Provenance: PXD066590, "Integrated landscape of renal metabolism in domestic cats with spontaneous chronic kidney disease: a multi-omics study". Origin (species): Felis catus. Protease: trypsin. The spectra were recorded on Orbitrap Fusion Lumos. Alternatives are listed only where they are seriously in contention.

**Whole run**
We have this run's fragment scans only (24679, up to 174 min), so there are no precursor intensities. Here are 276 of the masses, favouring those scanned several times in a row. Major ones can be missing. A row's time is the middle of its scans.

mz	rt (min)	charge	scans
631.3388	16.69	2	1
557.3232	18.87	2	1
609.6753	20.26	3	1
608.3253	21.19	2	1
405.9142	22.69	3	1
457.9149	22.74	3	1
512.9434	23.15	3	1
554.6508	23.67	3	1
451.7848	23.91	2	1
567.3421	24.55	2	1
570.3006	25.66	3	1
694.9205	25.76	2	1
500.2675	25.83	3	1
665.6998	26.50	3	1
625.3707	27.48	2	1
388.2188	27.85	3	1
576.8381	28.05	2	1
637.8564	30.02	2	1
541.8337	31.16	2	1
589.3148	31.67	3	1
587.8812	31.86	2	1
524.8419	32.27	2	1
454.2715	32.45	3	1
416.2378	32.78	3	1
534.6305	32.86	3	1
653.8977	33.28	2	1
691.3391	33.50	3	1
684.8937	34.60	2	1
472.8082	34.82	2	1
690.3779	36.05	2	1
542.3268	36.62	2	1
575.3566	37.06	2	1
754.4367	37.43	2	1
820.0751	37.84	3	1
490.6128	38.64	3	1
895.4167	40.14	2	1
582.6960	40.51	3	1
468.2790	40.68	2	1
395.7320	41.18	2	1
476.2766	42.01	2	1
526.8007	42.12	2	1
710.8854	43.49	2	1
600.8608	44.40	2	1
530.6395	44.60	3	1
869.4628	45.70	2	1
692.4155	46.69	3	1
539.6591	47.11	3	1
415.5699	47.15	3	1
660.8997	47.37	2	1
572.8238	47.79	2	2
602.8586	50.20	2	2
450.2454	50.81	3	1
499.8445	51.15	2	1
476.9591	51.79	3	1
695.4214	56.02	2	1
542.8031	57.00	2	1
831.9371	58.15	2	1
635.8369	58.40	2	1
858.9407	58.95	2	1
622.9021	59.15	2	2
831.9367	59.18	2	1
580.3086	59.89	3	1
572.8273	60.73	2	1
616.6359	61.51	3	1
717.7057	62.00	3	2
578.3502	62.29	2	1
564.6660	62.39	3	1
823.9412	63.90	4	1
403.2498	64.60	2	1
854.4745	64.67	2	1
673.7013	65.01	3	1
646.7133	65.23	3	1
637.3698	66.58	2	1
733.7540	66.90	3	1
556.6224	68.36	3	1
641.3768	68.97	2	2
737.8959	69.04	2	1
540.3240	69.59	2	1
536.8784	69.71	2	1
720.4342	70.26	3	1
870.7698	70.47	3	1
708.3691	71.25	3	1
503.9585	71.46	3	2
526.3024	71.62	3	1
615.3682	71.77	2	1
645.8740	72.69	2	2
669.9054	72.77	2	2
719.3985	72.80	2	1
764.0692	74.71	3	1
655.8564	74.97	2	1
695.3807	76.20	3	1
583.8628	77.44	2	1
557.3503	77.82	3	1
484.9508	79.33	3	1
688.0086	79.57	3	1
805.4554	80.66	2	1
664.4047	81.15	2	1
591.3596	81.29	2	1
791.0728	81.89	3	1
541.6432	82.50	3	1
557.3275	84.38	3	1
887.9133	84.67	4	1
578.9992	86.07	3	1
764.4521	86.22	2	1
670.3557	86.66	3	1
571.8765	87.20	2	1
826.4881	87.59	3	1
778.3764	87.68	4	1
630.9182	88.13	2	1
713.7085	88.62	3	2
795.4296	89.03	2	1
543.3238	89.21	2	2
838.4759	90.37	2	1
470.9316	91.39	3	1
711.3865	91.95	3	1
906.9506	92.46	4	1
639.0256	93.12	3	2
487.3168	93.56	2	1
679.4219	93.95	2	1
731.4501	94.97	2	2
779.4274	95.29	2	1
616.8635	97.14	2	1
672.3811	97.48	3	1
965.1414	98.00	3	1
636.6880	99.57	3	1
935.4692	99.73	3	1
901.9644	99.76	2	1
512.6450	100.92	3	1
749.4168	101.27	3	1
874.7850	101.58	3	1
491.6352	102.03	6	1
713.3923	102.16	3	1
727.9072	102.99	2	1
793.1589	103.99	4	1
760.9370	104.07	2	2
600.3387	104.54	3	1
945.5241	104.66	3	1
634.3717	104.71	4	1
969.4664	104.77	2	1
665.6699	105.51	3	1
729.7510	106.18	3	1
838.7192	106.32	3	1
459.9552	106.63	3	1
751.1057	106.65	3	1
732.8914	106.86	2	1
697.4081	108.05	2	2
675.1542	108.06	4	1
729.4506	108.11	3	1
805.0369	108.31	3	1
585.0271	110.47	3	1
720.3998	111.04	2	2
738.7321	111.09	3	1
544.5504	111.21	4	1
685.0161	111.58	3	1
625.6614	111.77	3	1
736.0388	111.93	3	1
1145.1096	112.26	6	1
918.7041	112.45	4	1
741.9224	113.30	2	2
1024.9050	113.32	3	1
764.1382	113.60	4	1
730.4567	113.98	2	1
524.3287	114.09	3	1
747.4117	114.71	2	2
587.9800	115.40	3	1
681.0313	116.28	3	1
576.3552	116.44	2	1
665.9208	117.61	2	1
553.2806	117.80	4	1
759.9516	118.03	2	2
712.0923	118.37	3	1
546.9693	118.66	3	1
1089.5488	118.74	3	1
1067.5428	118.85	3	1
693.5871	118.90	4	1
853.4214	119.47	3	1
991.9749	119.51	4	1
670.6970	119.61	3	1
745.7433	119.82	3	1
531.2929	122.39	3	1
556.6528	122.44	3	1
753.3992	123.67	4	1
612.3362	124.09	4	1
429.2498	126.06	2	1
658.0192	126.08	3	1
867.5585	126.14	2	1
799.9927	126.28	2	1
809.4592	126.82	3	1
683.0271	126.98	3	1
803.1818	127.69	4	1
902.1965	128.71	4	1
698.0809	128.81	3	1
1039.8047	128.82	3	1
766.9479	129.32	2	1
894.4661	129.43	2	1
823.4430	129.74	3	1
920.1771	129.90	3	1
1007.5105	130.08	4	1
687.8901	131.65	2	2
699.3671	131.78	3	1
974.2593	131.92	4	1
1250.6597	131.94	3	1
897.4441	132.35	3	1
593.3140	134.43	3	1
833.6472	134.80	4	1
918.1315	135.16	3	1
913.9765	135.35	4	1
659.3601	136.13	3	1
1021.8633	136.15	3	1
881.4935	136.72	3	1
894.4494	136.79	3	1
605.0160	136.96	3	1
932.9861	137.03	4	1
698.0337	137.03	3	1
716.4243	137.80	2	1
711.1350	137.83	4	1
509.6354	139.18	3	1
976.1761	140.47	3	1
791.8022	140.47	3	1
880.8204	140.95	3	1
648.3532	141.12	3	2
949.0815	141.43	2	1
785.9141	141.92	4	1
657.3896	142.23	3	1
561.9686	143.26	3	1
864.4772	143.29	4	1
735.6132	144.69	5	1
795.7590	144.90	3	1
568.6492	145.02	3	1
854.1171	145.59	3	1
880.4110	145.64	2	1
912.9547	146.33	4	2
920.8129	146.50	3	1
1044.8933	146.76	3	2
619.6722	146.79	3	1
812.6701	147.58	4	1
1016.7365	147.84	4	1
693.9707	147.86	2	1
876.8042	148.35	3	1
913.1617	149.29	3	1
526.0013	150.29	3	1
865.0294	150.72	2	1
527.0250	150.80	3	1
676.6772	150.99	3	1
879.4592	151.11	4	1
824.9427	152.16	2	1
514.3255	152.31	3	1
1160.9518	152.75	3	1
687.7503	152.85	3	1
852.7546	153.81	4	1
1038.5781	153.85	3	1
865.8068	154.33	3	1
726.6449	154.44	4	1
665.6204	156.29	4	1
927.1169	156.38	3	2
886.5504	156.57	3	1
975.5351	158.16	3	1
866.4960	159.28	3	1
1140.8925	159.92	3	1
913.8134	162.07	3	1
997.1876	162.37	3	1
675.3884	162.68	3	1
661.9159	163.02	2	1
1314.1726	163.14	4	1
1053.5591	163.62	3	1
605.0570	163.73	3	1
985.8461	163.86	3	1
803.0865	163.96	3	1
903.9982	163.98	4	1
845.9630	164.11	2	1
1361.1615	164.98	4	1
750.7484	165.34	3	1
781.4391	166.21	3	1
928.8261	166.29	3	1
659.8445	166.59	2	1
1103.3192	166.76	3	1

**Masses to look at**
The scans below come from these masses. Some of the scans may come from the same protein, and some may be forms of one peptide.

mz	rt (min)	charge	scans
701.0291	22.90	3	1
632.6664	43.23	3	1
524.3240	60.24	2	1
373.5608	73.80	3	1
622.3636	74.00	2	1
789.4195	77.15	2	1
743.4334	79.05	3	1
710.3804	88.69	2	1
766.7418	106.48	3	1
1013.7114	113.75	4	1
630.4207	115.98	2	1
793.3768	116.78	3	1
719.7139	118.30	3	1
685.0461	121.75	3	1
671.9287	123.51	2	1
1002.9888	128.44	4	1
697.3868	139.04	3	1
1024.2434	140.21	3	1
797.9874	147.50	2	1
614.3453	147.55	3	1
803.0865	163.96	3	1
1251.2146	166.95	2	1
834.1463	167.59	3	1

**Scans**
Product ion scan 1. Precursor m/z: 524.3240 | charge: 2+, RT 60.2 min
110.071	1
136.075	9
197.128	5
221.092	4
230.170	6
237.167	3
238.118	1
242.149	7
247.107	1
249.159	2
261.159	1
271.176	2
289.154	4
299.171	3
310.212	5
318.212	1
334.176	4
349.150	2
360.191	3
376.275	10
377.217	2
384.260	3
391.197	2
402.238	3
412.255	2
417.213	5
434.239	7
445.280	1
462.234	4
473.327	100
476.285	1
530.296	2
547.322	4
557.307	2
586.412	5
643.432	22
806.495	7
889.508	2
Peak annotations:
376.275 y1
473.327 y2
586.412 y3
643.432 y4
806.495 y5
242.149 b3
462.234 b5
557.307 b6-18
434.239 a5
221.092 internal YG
334.176 internal GLY
391.197 internal GLYG
136.075 Imm-Y
230.170 tag ion
Interpretation: AGLYGLPK[+229.1629]
ID confidence: 0.99
Source protein: Fatty acid synthase (FASN, A0ABI7YDG3)

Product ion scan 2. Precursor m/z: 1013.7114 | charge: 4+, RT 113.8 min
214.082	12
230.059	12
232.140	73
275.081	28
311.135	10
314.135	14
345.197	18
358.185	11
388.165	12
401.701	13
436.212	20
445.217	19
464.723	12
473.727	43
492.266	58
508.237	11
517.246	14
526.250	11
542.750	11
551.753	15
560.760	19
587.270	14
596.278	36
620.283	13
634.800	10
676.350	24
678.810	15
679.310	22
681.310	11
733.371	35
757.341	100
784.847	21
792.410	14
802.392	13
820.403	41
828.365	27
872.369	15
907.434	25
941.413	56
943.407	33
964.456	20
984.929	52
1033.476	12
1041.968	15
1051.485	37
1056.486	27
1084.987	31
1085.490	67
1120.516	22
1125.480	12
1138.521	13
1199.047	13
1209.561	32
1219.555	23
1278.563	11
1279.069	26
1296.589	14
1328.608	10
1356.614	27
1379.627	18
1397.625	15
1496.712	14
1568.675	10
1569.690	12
Peak annotations:
232.140 y2
620.283 y5
757.341 y6
872.369 y7
943.407 y8
1056.486 y9
1219.555 y10
1356.614 y11
678.810 y11(2+)
784.847 y13(2+)
828.365 y14(2+)
941.413 y16(2+)
984.929 y17(2+)
1084.987 y19(2+)
1278.563 y22(2+)
345.197 b1
492.266 b2
676.350 b4
733.371 b5
820.403 b6
907.434 b7
964.456 b8
1051.485 b9
1138.521 b10
1209.561 b11
1296.589 b12
1496.712 b14
802.392 b6-18
1033.476 b9-18
1120.516 b10-18
1379.627 b13-18
792.410 a6
275.081 internal C[+57.0215]N
314.135 internal SPE
388.165 internal C[+57.0215]NI
679.310 y11(2+) isotope
1085.490 y19(2+) isotope
1279.069 y22(2+) isotope
Interpretation: [+229.1629]-DFPSGSSGSSASTVC[+57.0215]NISISPESPDHYLADHC[+57.0215]IDGR
ID confidence: 0.99
Source protein: Fatty acid synthase (FASN, A0ABI7YDG3)

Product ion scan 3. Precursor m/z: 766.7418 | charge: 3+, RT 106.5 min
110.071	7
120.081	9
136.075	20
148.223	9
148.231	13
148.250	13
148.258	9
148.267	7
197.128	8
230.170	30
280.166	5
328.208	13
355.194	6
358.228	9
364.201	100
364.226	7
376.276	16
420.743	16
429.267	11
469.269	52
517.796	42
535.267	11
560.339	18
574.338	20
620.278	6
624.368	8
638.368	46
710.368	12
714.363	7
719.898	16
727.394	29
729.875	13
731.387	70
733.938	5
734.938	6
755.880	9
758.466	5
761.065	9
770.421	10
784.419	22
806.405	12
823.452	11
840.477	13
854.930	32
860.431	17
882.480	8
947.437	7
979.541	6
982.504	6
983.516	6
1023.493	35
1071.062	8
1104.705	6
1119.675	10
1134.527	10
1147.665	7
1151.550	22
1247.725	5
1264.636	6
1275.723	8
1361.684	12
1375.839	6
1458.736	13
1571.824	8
Peak annotations:
535.267 y4
731.387 y6
860.431 y7
1023.493 y8
1151.550 y9
1264.636 y10
1361.684 y11
1458.736 y12
729.875 y12(2+)
1571.824 y13
727.394 b4
364.201 b4(2+)
840.477 b5
420.743 b5(2+)
469.269 b6(2+)
517.796 b7(2+)
1147.665 b8
574.338 b8(2+)
1275.723 b9
638.368 b9(2+)
719.898 b10(2+)
784.419 b11(2+)
882.480 b13(2+)
714.363 y6-17
1134.527 y9-17
710.368 b4-17
355.194 b4-18(2+)
823.452 b5-17
1119.675 a8
1247.725 a9
761.065 p-17(3+)
197.128 internal PV
136.075 Imm-Y
230.170 tag ion
Interpretation: [+229.1629]-ERPDLPPIQYEPVLC[+57.0215]SR
ID confidence: 0.98
Source protein: Protein transport protein SEC23 (SEC23A, A0ABI7X7P2)

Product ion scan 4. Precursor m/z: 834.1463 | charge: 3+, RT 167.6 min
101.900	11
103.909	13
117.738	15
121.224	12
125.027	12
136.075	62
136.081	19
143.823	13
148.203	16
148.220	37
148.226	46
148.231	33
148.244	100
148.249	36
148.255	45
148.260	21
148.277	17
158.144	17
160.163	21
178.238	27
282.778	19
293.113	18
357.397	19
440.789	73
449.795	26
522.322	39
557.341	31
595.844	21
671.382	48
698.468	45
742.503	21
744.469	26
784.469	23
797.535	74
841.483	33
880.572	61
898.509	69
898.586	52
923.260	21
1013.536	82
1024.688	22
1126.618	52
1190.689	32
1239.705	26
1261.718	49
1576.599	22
Peak annotations:
557.341 y5
671.382 y6
784.469 y7
841.483 y8
898.509 y9
1013.536 y10
1126.618 y11
1239.705 y12
698.468 b4
797.535 b5
898.586 b6
1190.689 b8
1261.718 b9
880.572 b6-18
293.113 internal YE
136.075 Imm-Y
Interpretation: [+229.1629]-LLLEVTYEAILDGGINPATLR
ID confidence: 0.99
Source protein: Fatty acid synthase (FASN, A0ABI7YDG3)

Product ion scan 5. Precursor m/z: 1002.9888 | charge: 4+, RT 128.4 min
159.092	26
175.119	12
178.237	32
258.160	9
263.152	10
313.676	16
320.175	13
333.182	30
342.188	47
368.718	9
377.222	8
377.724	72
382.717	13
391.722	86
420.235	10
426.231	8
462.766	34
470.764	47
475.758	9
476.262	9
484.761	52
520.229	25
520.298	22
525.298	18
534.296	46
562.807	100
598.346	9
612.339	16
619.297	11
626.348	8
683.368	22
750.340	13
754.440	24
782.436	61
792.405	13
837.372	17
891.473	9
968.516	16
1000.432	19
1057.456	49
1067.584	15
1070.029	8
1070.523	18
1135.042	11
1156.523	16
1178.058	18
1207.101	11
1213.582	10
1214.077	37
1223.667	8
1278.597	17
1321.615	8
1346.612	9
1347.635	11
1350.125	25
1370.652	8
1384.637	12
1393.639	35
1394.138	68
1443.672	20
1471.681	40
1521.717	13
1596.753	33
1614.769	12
Peak annotations:
175.119 y1
520.229 y4
619.297 y5
750.340 y6
837.372 y7
1000.432 y8
1057.456 y9
1156.523 y10
1370.652 y12
1596.753 y14
1070.029 y19(2+)
1178.058 y21(2+)
1213.582 y22(2+)
1321.615 y24(2+)
1350.125 y25(2+)
1393.639 y26(2+)
1471.681 y28(2+)
525.298 b3
263.152 b3(2+)
626.348 b4
313.676 b4(2+)
683.368 b5
342.188 b5(2+)
782.436 b6
391.722 b6(2+)
968.516 b7
484.761 b7(2+)
1067.584 b8
534.296 b8(2+)
562.807 b9(2+)
1223.667 b10
612.339 b10(2+)
792.405 b14(2+)
1207.101 b22(2+)
1384.637 y26-18(2+)
333.182 b5-18(2+)
382.717 b6-18(2+)
475.758 b7-18(2+)
754.440 a6
159.092 Imm-W
476.262 b7-18(2+) isotope
1070.523 y19(2+) isotope
1394.138 y26(2+) isotope
Interpretation: [+229.1629]-GTHTGVWVGVSGSEASEALSRDPETLVGYSMVGC[+57.0215]QR
ID confidence: 0.99
Source protein: Fatty acid synthase (FASN, A0ABI7YDG3)

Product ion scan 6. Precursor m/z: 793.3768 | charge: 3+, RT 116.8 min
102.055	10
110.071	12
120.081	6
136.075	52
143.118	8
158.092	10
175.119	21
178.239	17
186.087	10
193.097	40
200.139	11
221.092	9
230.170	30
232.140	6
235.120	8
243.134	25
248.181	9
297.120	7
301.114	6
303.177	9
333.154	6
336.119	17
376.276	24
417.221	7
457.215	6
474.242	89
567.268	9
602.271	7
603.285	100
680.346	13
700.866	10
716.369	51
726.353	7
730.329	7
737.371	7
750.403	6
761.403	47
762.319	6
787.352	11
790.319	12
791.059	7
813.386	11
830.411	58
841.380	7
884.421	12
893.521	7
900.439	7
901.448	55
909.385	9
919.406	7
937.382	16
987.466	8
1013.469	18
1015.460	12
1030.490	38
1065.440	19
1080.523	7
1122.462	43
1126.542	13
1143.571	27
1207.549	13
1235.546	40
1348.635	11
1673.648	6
Peak annotations:
175.119 y1
232.140 y2
303.177 y3
417.221 y4
474.242 y5
603.285 y6
716.369 y7
830.411 y8
901.448 y9
1030.490 y10
1143.571 y11
221.092 b2
336.119 b3
790.319 b7
937.382 b8
1065.440 b9
1122.462 b10
1235.546 b11
1348.635 b12
158.092 y1-17
457.215 y5-17
813.386 y8-17
884.421 y9-17
1013.469 y10-17
1126.542 y11-17
730.329 b13-18(2+)
193.097 a2
762.319 a7
909.385 a8
1207.549 a11
186.087 internal QG
235.120 internal PH
243.134 internal LE
301.114 internal EGN
333.154 internal FQG
567.268 internal PHFQG
102.055 Imm-E
110.071 Imm-H
120.081 Imm-F
136.075 Imm-Y
Interpretation: GYDYGPHFQGILEANLEGNAGR
ID confidence: 0.99
Source protein: Fatty acid synthase (FASN, A0ABI7YDG3)

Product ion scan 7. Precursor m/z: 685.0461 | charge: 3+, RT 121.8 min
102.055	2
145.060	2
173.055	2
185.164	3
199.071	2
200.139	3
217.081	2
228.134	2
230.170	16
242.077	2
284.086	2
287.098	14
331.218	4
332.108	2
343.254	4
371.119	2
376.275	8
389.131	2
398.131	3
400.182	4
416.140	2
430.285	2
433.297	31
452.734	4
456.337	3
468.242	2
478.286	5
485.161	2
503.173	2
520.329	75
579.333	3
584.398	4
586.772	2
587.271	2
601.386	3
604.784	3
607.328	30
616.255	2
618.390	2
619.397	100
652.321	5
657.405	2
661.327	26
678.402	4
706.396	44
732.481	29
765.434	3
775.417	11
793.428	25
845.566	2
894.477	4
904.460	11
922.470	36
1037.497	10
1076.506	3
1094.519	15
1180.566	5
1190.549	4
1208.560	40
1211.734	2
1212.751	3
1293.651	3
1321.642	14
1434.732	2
Peak annotations:
376.275 y1
433.297 y2
520.329 y3
619.397 y4
732.481 y5
845.566 y6
331.218 b1
478.286 b2
607.328 b3
706.396 b4
793.428 b5
922.470 b6
1037.497 b7
1094.519 b8
1208.560 b9
1321.642 b10
1434.732 b11
601.386 y4-18
775.417 b5-18
904.460 b6-18
1076.506 b8-18
1190.549 b9-18
579.333 a3
678.402 a4
765.434 a5
894.477 a6
1180.566 a9
1293.651 a10
145.060 internal SG
173.055 internal N[+0.9840]G
199.071 internal SE-18
200.139 internal NL-28
217.081 internal SE
228.134 internal NL
287.098 internal N[+0.9840]GN
332.108 internal SEN[+0.9840]
389.131 internal SEN[+0.9840]G
400.182 internal N[+0.9840]GNL
416.140 internal EN[+0.9840]GN
102.055 Imm-E
230.170 tag ion
Interpretation: [+229.1629]-TFEVSEN[+0.9840]GNLIVSGK[+229.1629]
ID confidence: 0.99
Source protein: Fatty acid synthase (FASN, A0ABI7YDG3)

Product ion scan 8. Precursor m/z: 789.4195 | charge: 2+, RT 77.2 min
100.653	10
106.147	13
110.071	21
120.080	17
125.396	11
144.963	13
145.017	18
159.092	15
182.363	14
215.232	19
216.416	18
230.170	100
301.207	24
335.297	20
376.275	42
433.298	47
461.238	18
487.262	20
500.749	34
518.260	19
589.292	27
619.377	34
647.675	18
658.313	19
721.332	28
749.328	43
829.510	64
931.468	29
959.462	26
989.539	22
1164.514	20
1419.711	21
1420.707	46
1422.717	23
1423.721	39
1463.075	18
Peak annotations:
376.275 y1
433.298 y2
619.377 y3
829.510 y5
989.539 y6
301.207 b1
461.238 b2
518.260 b3
589.292 b4
749.328 b5
959.462 b7
721.332 a5
931.468 a7
159.092 Imm-W
230.170 tag ion
Interpretation: [+229.1629]-AC[+57.0215]GAC[+57.0215]PLWGK[+229.1629]
ID confidence: 0.99
Source protein: Complement component C7 (C7, A0ABI7YWA4)

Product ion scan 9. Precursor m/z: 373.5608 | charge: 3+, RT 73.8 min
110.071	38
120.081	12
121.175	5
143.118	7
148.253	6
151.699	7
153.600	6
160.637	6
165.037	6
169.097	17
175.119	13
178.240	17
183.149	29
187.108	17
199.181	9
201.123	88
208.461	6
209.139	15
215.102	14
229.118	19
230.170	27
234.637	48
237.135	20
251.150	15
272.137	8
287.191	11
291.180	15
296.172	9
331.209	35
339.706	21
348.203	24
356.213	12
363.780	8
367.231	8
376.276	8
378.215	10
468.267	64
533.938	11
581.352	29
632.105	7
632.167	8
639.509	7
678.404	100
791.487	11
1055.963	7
Peak annotations: no assignments
Interpretation: none found

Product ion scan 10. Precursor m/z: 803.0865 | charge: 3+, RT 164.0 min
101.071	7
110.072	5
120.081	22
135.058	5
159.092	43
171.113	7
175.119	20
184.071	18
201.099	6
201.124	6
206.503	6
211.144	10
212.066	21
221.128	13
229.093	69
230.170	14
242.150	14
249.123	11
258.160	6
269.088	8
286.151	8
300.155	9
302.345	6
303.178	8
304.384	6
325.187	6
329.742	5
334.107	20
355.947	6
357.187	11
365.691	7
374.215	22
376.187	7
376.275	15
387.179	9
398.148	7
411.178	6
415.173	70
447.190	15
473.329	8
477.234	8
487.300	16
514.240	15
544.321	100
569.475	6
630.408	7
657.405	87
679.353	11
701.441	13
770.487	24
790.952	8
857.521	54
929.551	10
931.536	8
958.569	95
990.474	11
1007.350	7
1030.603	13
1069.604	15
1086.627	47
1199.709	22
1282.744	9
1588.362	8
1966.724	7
Peak annotations:
175.119 y1
303.178 y2
374.215 y3
487.300 y4
544.321 y5
657.405 y6
770.487 y7
857.521 y8
958.569 y9
1086.627 y10
1199.709 y11
229.093 b2
415.173 b3
514.240 b4
990.474 b8
286.151 y2-17
357.187 y3-17
1069.604 y10-17
1282.744 y12-64
212.066 b2-17
398.148 b3-17
201.099 a2
387.179 a3
171.113 internal LG
201.124 internal VT
221.128 internal TF-28
242.150 internal LQ
249.123 internal TF
300.155 internal LDA
334.107 internal DAM[+15.9949]
376.187 internal FLD
447.190 internal LDAM[+15.9949]
477.234 internal TFLD
101.071 Imm-Q
120.081 Imm-F
159.092 Imm-W
Interpretation: NNWVTFLDAM[+15.9949]LQTSILGLAQR
ID confidence: 0.99
Source protein: Fatty acid synthase (FASN, A0ABI7YDG3)

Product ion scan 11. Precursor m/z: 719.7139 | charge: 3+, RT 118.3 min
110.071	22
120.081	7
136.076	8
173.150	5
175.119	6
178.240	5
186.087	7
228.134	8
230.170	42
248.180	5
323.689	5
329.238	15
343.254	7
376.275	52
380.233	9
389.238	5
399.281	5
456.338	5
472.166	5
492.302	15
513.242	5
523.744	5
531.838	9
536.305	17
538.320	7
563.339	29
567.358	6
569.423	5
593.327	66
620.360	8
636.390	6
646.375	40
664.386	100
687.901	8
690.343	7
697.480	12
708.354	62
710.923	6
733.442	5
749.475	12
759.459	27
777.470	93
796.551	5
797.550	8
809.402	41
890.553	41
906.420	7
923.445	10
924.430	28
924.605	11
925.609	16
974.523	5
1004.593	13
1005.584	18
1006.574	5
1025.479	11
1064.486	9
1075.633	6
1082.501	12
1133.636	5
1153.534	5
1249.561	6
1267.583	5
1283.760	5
Peak annotations:
376.275 y1
536.305 y2
593.327 y3
708.354 y4
809.402 y5
924.430 y6
1025.479 y7
513.242 y7(2+)
1082.501 y8
1153.534 y9
1267.583 y10
329.238 b1
492.302 b2
563.339 b3
664.386 b4
777.470 b5
890.553 b6
1004.593 b7
1075.633 b8
690.343 y4-18
906.420 y6-18
1064.486 y8-18
1249.561 y10-18
646.375 b4-18
759.459 b5-18
636.390 a4
749.475 a5
186.087 internal NA
228.134 internal LN
136.076 Imm-Y
230.170 tag ion
Interpretation: [+229.1629]-VYATILNAGTN[+0.9840]TDGC[+57.0215]K[+229.1629]
ID confidence: 0.98
Source protein: Fatty acid synthase (FASN, A0ABI7YDG3)

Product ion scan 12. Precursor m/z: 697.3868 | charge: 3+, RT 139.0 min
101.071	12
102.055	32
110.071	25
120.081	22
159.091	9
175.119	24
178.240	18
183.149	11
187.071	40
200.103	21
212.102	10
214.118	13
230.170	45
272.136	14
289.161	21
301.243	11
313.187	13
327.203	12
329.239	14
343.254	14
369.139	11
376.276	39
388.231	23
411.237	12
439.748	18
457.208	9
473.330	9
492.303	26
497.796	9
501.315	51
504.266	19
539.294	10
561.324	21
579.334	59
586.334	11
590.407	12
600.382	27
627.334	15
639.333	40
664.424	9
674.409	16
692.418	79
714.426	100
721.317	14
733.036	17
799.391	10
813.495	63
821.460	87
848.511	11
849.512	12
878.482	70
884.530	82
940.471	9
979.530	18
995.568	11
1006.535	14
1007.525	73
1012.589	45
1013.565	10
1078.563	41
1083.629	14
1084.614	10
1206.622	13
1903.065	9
Peak annotations:
175.119 y1
289.161 y2
388.231 y3
501.315 y4
600.382 y5
714.426 y6
813.495 y7
884.530 y8
1012.589 y9
1083.629 y10
329.239 b1
492.303 b2
579.334 b3
692.418 b4
821.460 b5
878.482 b6
1007.525 b7
1078.563 b8
1206.622 b9
272.136 y2-17
995.568 y9-17
561.324 b3-18
674.409 b4-18
301.243 a1
664.424 a4
979.530 a7
187.071 internal Q[+0.9840]G
200.103 internal AQ
214.118 internal VN
313.187 internal VNV
327.203 internal NVL
101.071 Imm-Q
102.055 Imm-E
230.170 tag ion
Interpretation: [+229.1629]-VYSLQ[+0.9840]GEAQAVNVLVNR
ID confidence: 0.99
Source protein: Fatty acid synthase (FASN, A0ABI7YDG3)

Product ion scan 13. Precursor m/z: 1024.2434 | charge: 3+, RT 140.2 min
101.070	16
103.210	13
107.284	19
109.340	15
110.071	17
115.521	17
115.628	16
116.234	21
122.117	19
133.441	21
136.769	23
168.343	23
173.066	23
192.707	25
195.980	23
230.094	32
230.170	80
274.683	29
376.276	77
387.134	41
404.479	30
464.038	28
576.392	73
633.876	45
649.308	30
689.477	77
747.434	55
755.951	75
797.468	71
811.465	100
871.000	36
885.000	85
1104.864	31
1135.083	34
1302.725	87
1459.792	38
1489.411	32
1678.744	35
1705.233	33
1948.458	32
Peak annotations:
376.276 y1
576.392 y3
689.477 y4
1302.725 y9
633.876 b9(2+)
747.434 b11(2+)
811.465 b12(2+)
885.000 b13(2+)
1135.083 b17(2+)
387.134 internal PC[+57.0215]E
101.070 Imm-Q
230.170 tag ion
Interpretation: [+229.1629]-LSQERPNVLLNQFPC[+57.0215]ENLLTVK[+229.1629]
ID confidence: 0.90
Source protein: Tubulin--tyrosine ligase-like protein 12 SET-like domain-containing protein (TTLL12, A0ABI7ZRJ5)

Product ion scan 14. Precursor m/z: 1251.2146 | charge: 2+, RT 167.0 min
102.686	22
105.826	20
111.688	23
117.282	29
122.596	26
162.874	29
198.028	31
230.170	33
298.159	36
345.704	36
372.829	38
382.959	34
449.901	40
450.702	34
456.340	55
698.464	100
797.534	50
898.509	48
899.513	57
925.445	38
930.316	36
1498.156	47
Peak annotations:
898.509 y9
456.340 b2
698.464 b4
797.534 b5
230.170 tag ion
899.513 y9 isotope
Interpretation: [+229.1629]-LLLEVTYEAILDGGINPATLR with an M+1 precursor
ID confidence: 0.60
Other contenders: other, probability 0.40
Source protein: Fatty acid synthase (FASN, A0ABI7YDG3), if the peptide is right

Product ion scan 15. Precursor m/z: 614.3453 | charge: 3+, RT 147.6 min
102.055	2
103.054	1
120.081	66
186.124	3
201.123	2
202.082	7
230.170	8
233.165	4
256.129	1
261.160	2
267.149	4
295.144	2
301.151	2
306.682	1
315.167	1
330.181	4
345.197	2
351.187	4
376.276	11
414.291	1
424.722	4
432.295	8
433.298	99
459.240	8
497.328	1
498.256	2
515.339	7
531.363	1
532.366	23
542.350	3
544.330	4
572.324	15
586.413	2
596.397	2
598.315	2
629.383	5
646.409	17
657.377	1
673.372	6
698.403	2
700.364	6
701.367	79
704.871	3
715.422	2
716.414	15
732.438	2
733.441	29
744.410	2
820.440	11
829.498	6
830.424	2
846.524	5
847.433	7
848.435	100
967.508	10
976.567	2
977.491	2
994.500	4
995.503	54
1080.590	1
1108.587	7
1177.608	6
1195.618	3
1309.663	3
Peak annotations:
376.276 y1
433.298 y2
532.366 y3
646.409 y4
733.441 y5
846.524 y6
345.197 b1
459.240 b2
572.324 b3
701.367 b4
848.435 b5
995.503 b6
1108.587 b7
1195.618 b8
1309.663 b9
515.339 y3-17
629.383 y4-17
716.414 y5-17
829.498 y6-17
976.567 y7-17
830.424 b5-18
977.491 b6-18
1177.608 b8-18
544.330 a3
673.372 a4
820.440 a5
967.508 a6
1080.590 a7
201.123 internal LS
202.082 internal SN
233.165 internal FL-28
261.160 internal FL
267.149 internal FF-28
295.144 internal FF
301.151 internal SNV
315.167 internal LSN
102.055 Imm-E
120.081 Imm-F
230.170 tag ion
Interpretation: [+229.1629]-DNLEFFLSNVGK[+229.1629]
ID confidence: 0.99
Source protein: Fatty acid synthase (FASN, A0ABI7YDG3)

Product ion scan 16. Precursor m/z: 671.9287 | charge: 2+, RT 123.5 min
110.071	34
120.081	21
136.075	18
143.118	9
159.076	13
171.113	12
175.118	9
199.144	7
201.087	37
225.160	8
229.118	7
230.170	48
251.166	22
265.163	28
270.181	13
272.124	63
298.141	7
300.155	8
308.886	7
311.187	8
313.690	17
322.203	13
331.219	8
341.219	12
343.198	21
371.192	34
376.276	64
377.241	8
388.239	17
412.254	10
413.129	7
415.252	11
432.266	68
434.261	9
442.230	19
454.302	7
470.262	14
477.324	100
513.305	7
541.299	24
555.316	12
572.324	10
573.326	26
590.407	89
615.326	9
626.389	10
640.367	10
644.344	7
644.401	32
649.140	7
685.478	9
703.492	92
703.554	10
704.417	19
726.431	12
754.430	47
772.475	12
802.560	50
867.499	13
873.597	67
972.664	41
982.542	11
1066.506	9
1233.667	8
Peak annotations:
376.276 y1
477.324 y2
590.407 y3
703.492 y4
802.560 y5
873.597 y6
972.664 y7
201.087 b2
272.124 b3
371.192 b4
470.262 b5
541.299 b6
640.367 b7
685.478 y4-18
343.198 a4
513.305 a6
143.118 internal AV-28
171.113 internal AV
199.144 internal VV
270.181 internal AVV
300.155 internal EAV
341.219 internal AVVA
230.170 tag ion
Interpretation: AEAVVAVLLTK[+229.1629]
ID confidence: 0.99
Source protein: Fatty acid synthase (FASN, A0ABI7YDG3)

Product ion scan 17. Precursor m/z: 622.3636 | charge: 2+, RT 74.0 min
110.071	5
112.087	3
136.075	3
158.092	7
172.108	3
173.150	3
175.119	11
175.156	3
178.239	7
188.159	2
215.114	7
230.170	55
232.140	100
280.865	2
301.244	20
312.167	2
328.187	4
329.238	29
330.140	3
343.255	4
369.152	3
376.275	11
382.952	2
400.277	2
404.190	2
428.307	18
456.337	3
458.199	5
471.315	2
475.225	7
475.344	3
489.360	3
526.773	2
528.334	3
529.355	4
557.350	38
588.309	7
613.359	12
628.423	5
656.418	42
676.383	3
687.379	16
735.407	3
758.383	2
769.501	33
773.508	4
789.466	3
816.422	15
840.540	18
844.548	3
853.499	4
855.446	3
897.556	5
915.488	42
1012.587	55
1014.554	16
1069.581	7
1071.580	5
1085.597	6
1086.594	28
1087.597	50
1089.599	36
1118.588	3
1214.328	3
Peak annotations:
175.119 y1
232.140 y2
404.190 y4
475.225 y5
588.309 y6
687.379 y7
816.422 y8
915.488 y9
329.238 b1
428.307 b2
557.350 b3
656.418 b4
769.501 b5
840.540 b6
897.556 b7
1012.587 b8
158.092 y1-17
215.114 y2-17
330.140 y3-17
458.199 y5-17
301.244 a1
529.355 a3
628.423 a4
613.359 p-18(2+)
328.187 internal VEV
112.087 Imm-R-17
230.170 tag ion
Interpretation: [+229.1629]-VVEVLAGDGR
ID confidence: 0.99
Source protein: Fatty acid synthase (FASN, A0ABI7YDG3)

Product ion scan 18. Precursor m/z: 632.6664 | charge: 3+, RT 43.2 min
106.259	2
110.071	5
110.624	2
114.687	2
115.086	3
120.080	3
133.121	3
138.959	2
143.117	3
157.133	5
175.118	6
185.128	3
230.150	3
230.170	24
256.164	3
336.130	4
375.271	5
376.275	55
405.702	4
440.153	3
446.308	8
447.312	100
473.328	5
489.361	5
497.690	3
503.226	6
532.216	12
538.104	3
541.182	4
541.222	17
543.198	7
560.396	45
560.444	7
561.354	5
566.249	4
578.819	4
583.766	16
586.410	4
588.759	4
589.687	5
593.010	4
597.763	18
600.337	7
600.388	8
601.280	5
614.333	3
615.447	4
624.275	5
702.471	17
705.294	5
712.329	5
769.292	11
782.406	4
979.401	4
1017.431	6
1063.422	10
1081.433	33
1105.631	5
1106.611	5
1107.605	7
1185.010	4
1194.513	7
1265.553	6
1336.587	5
Peak annotations:
376.275 y1
447.312 y2
560.396 y3
702.471 y5
543.198 b5
769.292 b7
1081.433 b11
541.222 b11(2+)
1194.513 b12
597.763 b12(2+)
1265.553 b13
1336.587 b14
705.294 b7-64
1017.431 b11-64
1063.422 b11-18
532.216 b11-18(2+)
588.759 b12-18(2+)
624.275 b13-18(2+)
157.133 internal LA-28
185.128 internal LA
256.164 internal LAA
110.071 Imm-H
230.170 tag ion
Interpretation: SNM[+15.9949]GHPEPASGLAALAK[+229.1629]
ID confidence: 0.99
Source protein: Fatty acid synthase (FASN, A0ABI7YDG3)

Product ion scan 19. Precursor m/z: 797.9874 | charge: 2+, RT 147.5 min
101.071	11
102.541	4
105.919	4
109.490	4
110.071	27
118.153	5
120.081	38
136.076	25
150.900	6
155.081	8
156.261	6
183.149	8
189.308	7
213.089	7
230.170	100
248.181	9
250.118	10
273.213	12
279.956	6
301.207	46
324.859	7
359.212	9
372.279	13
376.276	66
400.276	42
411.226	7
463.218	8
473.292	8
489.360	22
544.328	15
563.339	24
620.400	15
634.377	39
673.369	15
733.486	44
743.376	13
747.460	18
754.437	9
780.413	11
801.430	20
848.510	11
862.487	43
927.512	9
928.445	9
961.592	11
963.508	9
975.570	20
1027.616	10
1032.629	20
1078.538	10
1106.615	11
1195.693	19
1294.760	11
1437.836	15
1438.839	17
Peak annotations:
376.276 y1
489.360 y2
620.400 y3
733.486 y4
848.510 y5
961.592 y6
1032.629 y7
1195.693 y8
1294.760 y9
301.207 b1
400.276 b2
563.339 b3
634.377 b4
747.460 b5
862.487 b6
975.570 b7
1106.615 b8
273.213 a1
372.279 a2
463.218 internal YAID
136.076 Imm-Y
230.170 tag ion
Interpretation: [+229.1629]-AVYAIDLMLK[+229.1629]
ID confidence: 0.99
Source protein: Tubulin--tyrosine ligase-like protein 12 SET-like domain-containing protein (TTLL12, A0ABI7ZRJ5)

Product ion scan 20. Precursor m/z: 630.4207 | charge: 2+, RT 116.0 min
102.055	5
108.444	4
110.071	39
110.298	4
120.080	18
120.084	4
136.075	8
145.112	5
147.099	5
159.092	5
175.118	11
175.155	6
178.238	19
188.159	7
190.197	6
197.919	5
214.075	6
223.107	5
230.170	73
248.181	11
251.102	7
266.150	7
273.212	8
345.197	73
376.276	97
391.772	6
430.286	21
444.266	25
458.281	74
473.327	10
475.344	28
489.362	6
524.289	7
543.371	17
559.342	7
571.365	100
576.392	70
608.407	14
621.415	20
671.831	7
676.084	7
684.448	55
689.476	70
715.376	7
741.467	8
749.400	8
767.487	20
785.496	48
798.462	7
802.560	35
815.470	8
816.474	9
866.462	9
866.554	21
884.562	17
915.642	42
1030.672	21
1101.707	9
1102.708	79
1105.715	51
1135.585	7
Peak annotations:
376.276 y1
475.344 y2
576.392 y3
689.476 y4
802.560 y5
915.642 y6
345.197 b1
458.281 b2
571.365 b3
684.448 b4
785.496 b5
884.562 b6
767.487 b5-18
866.554 b6-18
430.286 a2
543.371 a3
621.415 p-18(2+)
230.170 tag ion
Interpretation: [+229.1629]-DIILTVK[+229.1629]
ID confidence: 0.99
Source protein: FERM and PDZ domain containing 1 (FRMPD1, A0ABI7WPA5)

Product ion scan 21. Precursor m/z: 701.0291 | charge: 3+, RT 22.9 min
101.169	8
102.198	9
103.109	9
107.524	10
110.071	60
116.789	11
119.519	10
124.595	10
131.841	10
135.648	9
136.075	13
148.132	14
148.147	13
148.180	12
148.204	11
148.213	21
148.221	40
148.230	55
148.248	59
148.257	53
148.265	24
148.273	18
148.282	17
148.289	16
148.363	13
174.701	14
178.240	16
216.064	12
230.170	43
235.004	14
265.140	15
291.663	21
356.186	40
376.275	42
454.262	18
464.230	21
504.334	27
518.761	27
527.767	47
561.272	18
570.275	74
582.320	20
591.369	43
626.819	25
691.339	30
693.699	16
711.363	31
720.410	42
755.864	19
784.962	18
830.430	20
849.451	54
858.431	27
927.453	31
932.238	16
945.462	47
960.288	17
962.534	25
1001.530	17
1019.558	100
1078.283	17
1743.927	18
Peak annotations:
376.275 y1
504.334 y2
591.369 y3
720.410 y4
849.451 y5
962.534 y6
1019.558 y7
454.262 b2
582.320 b3
291.663 b3(2+)
711.363 b4
356.186 b4(2+)
858.431 b5
945.462 b6
570.275 b8(2+)
626.819 b9(2+)
691.339 b10(2+)
755.864 b11(2+)
927.453 b6-18
464.230 b6-18(2+)
561.272 b8-18(2+)
830.430 a5
110.071 Imm-H
230.170 tag ion
Interpretation: [+229.1629]-SHQEFSHGLEESQK[+229.1629]
ID confidence: 0.99
Source protein: Clarin 3 (CLRN3, A0ABI7X139)

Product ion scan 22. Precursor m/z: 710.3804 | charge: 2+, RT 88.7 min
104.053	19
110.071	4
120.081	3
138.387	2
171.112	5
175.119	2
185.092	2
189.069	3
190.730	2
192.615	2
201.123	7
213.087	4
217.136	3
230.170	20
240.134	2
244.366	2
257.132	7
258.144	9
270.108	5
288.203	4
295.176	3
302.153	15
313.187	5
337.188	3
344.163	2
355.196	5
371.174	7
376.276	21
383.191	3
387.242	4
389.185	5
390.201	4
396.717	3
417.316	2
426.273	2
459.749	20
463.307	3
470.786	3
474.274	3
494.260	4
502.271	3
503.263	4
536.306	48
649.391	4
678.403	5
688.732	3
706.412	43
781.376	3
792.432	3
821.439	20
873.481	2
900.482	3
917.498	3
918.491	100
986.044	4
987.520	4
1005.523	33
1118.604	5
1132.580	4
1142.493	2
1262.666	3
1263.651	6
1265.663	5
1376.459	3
Peak annotations:
376.276 y1
536.306 y2
649.391 y3
706.412 y4
821.439 y5
918.491 y6
459.749 y6(2+)
1005.523 y7
503.263 y7(2+)
1118.604 y8
171.112 b2
302.153 b3
502.271 b5
900.482 y6-18
987.520 y7-18
494.260 y7-18(2+)
474.274 a5
185.092 internal SP
189.069 internal GM
201.123 internal LS
213.087 internal PD
270.108 internal PDG
383.191 internal PDGI
389.185 internal GMLS
104.053 Imm-M
230.170 tag ion
Interpretation: LGMLSPDGIC[+57.0215]K[+229.1629]
ID confidence: 0.99
Source protein: Fatty acid synthase (FASN, A0ABI7YDG3)

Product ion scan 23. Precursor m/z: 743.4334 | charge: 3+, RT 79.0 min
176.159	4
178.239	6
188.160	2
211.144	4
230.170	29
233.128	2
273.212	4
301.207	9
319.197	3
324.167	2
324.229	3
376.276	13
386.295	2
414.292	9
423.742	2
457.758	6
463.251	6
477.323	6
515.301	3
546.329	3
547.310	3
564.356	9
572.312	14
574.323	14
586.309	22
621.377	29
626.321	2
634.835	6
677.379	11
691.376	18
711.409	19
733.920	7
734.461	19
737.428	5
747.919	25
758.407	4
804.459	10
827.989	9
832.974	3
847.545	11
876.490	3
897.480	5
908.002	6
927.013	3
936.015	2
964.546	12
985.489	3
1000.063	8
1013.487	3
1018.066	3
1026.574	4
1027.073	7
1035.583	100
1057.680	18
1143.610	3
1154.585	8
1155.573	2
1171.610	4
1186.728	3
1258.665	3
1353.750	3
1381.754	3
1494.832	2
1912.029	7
Peak annotations:
376.276 y1
477.323 y2
564.356 y3
621.377 y4
734.461 y5
847.545 y6
1057.680 y8
1186.728 y9
827.989 y13(2+)
908.002 y14(2+)
964.546 y15(2+)
301.207 b1
414.292 b2
574.323 b3
758.407 b5
457.758 b6(2+)
1171.610 b8
586.309 b8(2+)
634.835 b9(2+)
1381.754 b10
691.376 b10(2+)
1494.832 b11
747.919 b11(2+)
804.459 b12(2+)
832.974 b13(2+)
876.490 b14(2+)
927.013 b15(2+)
897.480 b6-17
1154.585 b8-17
626.321 b9-17(2+)
273.212 a1
386.295 a2
546.329 a3
1143.610 a8
1353.750 a10
737.428 p-18(3+)
211.144 internal PL
324.229 internal PLL
230.170 tag ion
Interpretation: [+229.1629]-ALC[+57.0215]PSRQEPLLIGSTK[+229.1629]
ID confidence: 0.99
Source protein: Fatty acid synthase (FASN, A0ABI7YDG3)

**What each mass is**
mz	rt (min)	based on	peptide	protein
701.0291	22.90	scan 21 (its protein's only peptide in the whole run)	[+229.1629]-SHQEFSHGLEESQK[+229.1629]	CLRN3 (rests on one peptide)
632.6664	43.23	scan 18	SNM[+15.9949]GHPEPASGLAALAK[+229.1629]	FASN
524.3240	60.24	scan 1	AGLYGLPK[+229.1629]	FASN
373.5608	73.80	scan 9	unassigned	-
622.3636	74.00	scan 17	[+229.1629]-VVEVLAGDGR	FASN
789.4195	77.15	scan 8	[+229.1629]-AC[+57.0215]GAC[+57.0215]PLWGK[+229.1629]	Complement component C7 (A0ABI7YWA4)
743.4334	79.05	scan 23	[+229.1629]-ALC[+57.0215]PSRQEPLLIGSTK[+229.1629]	FASN
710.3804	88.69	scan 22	LGMLSPDGIC[+57.0215]K[+229.1629]	FASN
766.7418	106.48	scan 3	[+229.1629]-ERPDLPPIQYEPVLC[+57.0215]SR	SEC23A
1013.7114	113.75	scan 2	[+229.1629]-DFPSGSSGSSASTVC[+57.0215]NISISPESPDHYLADHC[+57.0215]IDGR	FASN
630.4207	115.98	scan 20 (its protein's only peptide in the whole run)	[+229.1629]-DIILTVK[+229.1629]	FRMPD1 (rests on one peptide)
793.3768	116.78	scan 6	GYDYGPHFQGILEANLEGNAGR	FASN
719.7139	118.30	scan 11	[+229.1629]-VYATILNAGTN[+0.9840]TDGC[+57.0215]K[+229.1629]	FASN
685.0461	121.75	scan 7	[+229.1629]-TFEVSEN[+0.9840]GNLIVSGK[+229.1629]	FASN
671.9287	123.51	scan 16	AEAVVAVLLTK[+229.1629]	FASN
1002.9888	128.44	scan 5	[+229.1629]-GTHTGVWVGVSGSEASEALSRDPETLVGYSMVGC[+57.0215]QR	FASN
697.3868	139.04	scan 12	[+229.1629]-VYSLQ[+0.9840]GEAQAVNVLVNR	FASN
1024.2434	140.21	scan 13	[+229.1629]-LSQERPNVLLNQFPC[+57.0215]ENLLTVK[+229.1629]	TTLL12
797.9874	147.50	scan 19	[+229.1629]-AVYAIDLMLK[+229.1629]	TTLL12
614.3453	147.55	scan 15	[+229.1629]-DNLEFFLSNVGK[+229.1629]	FASN
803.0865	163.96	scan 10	NNWVTFLDAM[+15.9949]LQTSILGLAQR	FASN
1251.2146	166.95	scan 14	[+229.1629]-LLLEVTYEAILDGGINPATLR with an M+1 precursor (uncertain)	FASN, if the peptide is right
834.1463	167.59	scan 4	[+229.1629]-LLLEVTYEAILDGGINPATLR	FASN

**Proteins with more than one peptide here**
- Scans 1, 2, 4, 5, 6, 7, 10, 11, 12, 15, 16, 17, 18, 22 and 23: 15 peptides of Fatty acid synthase (FASN, A0ABI7YDG3). These scans cover residues 195-202, 234-290, 356-366, 378-388, 395-410, 464-496, 944-955, 1002-1037, 1097-1111, 1153-1174, 1179-1199, 1221-1237 and 1397-1406 of its 2668 residues. Scan 14 may belong here too.
- Scans 13 and 19: 2 peptides of Tubulin--tyrosine ligase-like protein 12 SET-like domain-containing protein (TTLL12, A0ABI7ZRJ5). These scans cover residues 348-369 and 580-589 of its 645 residues.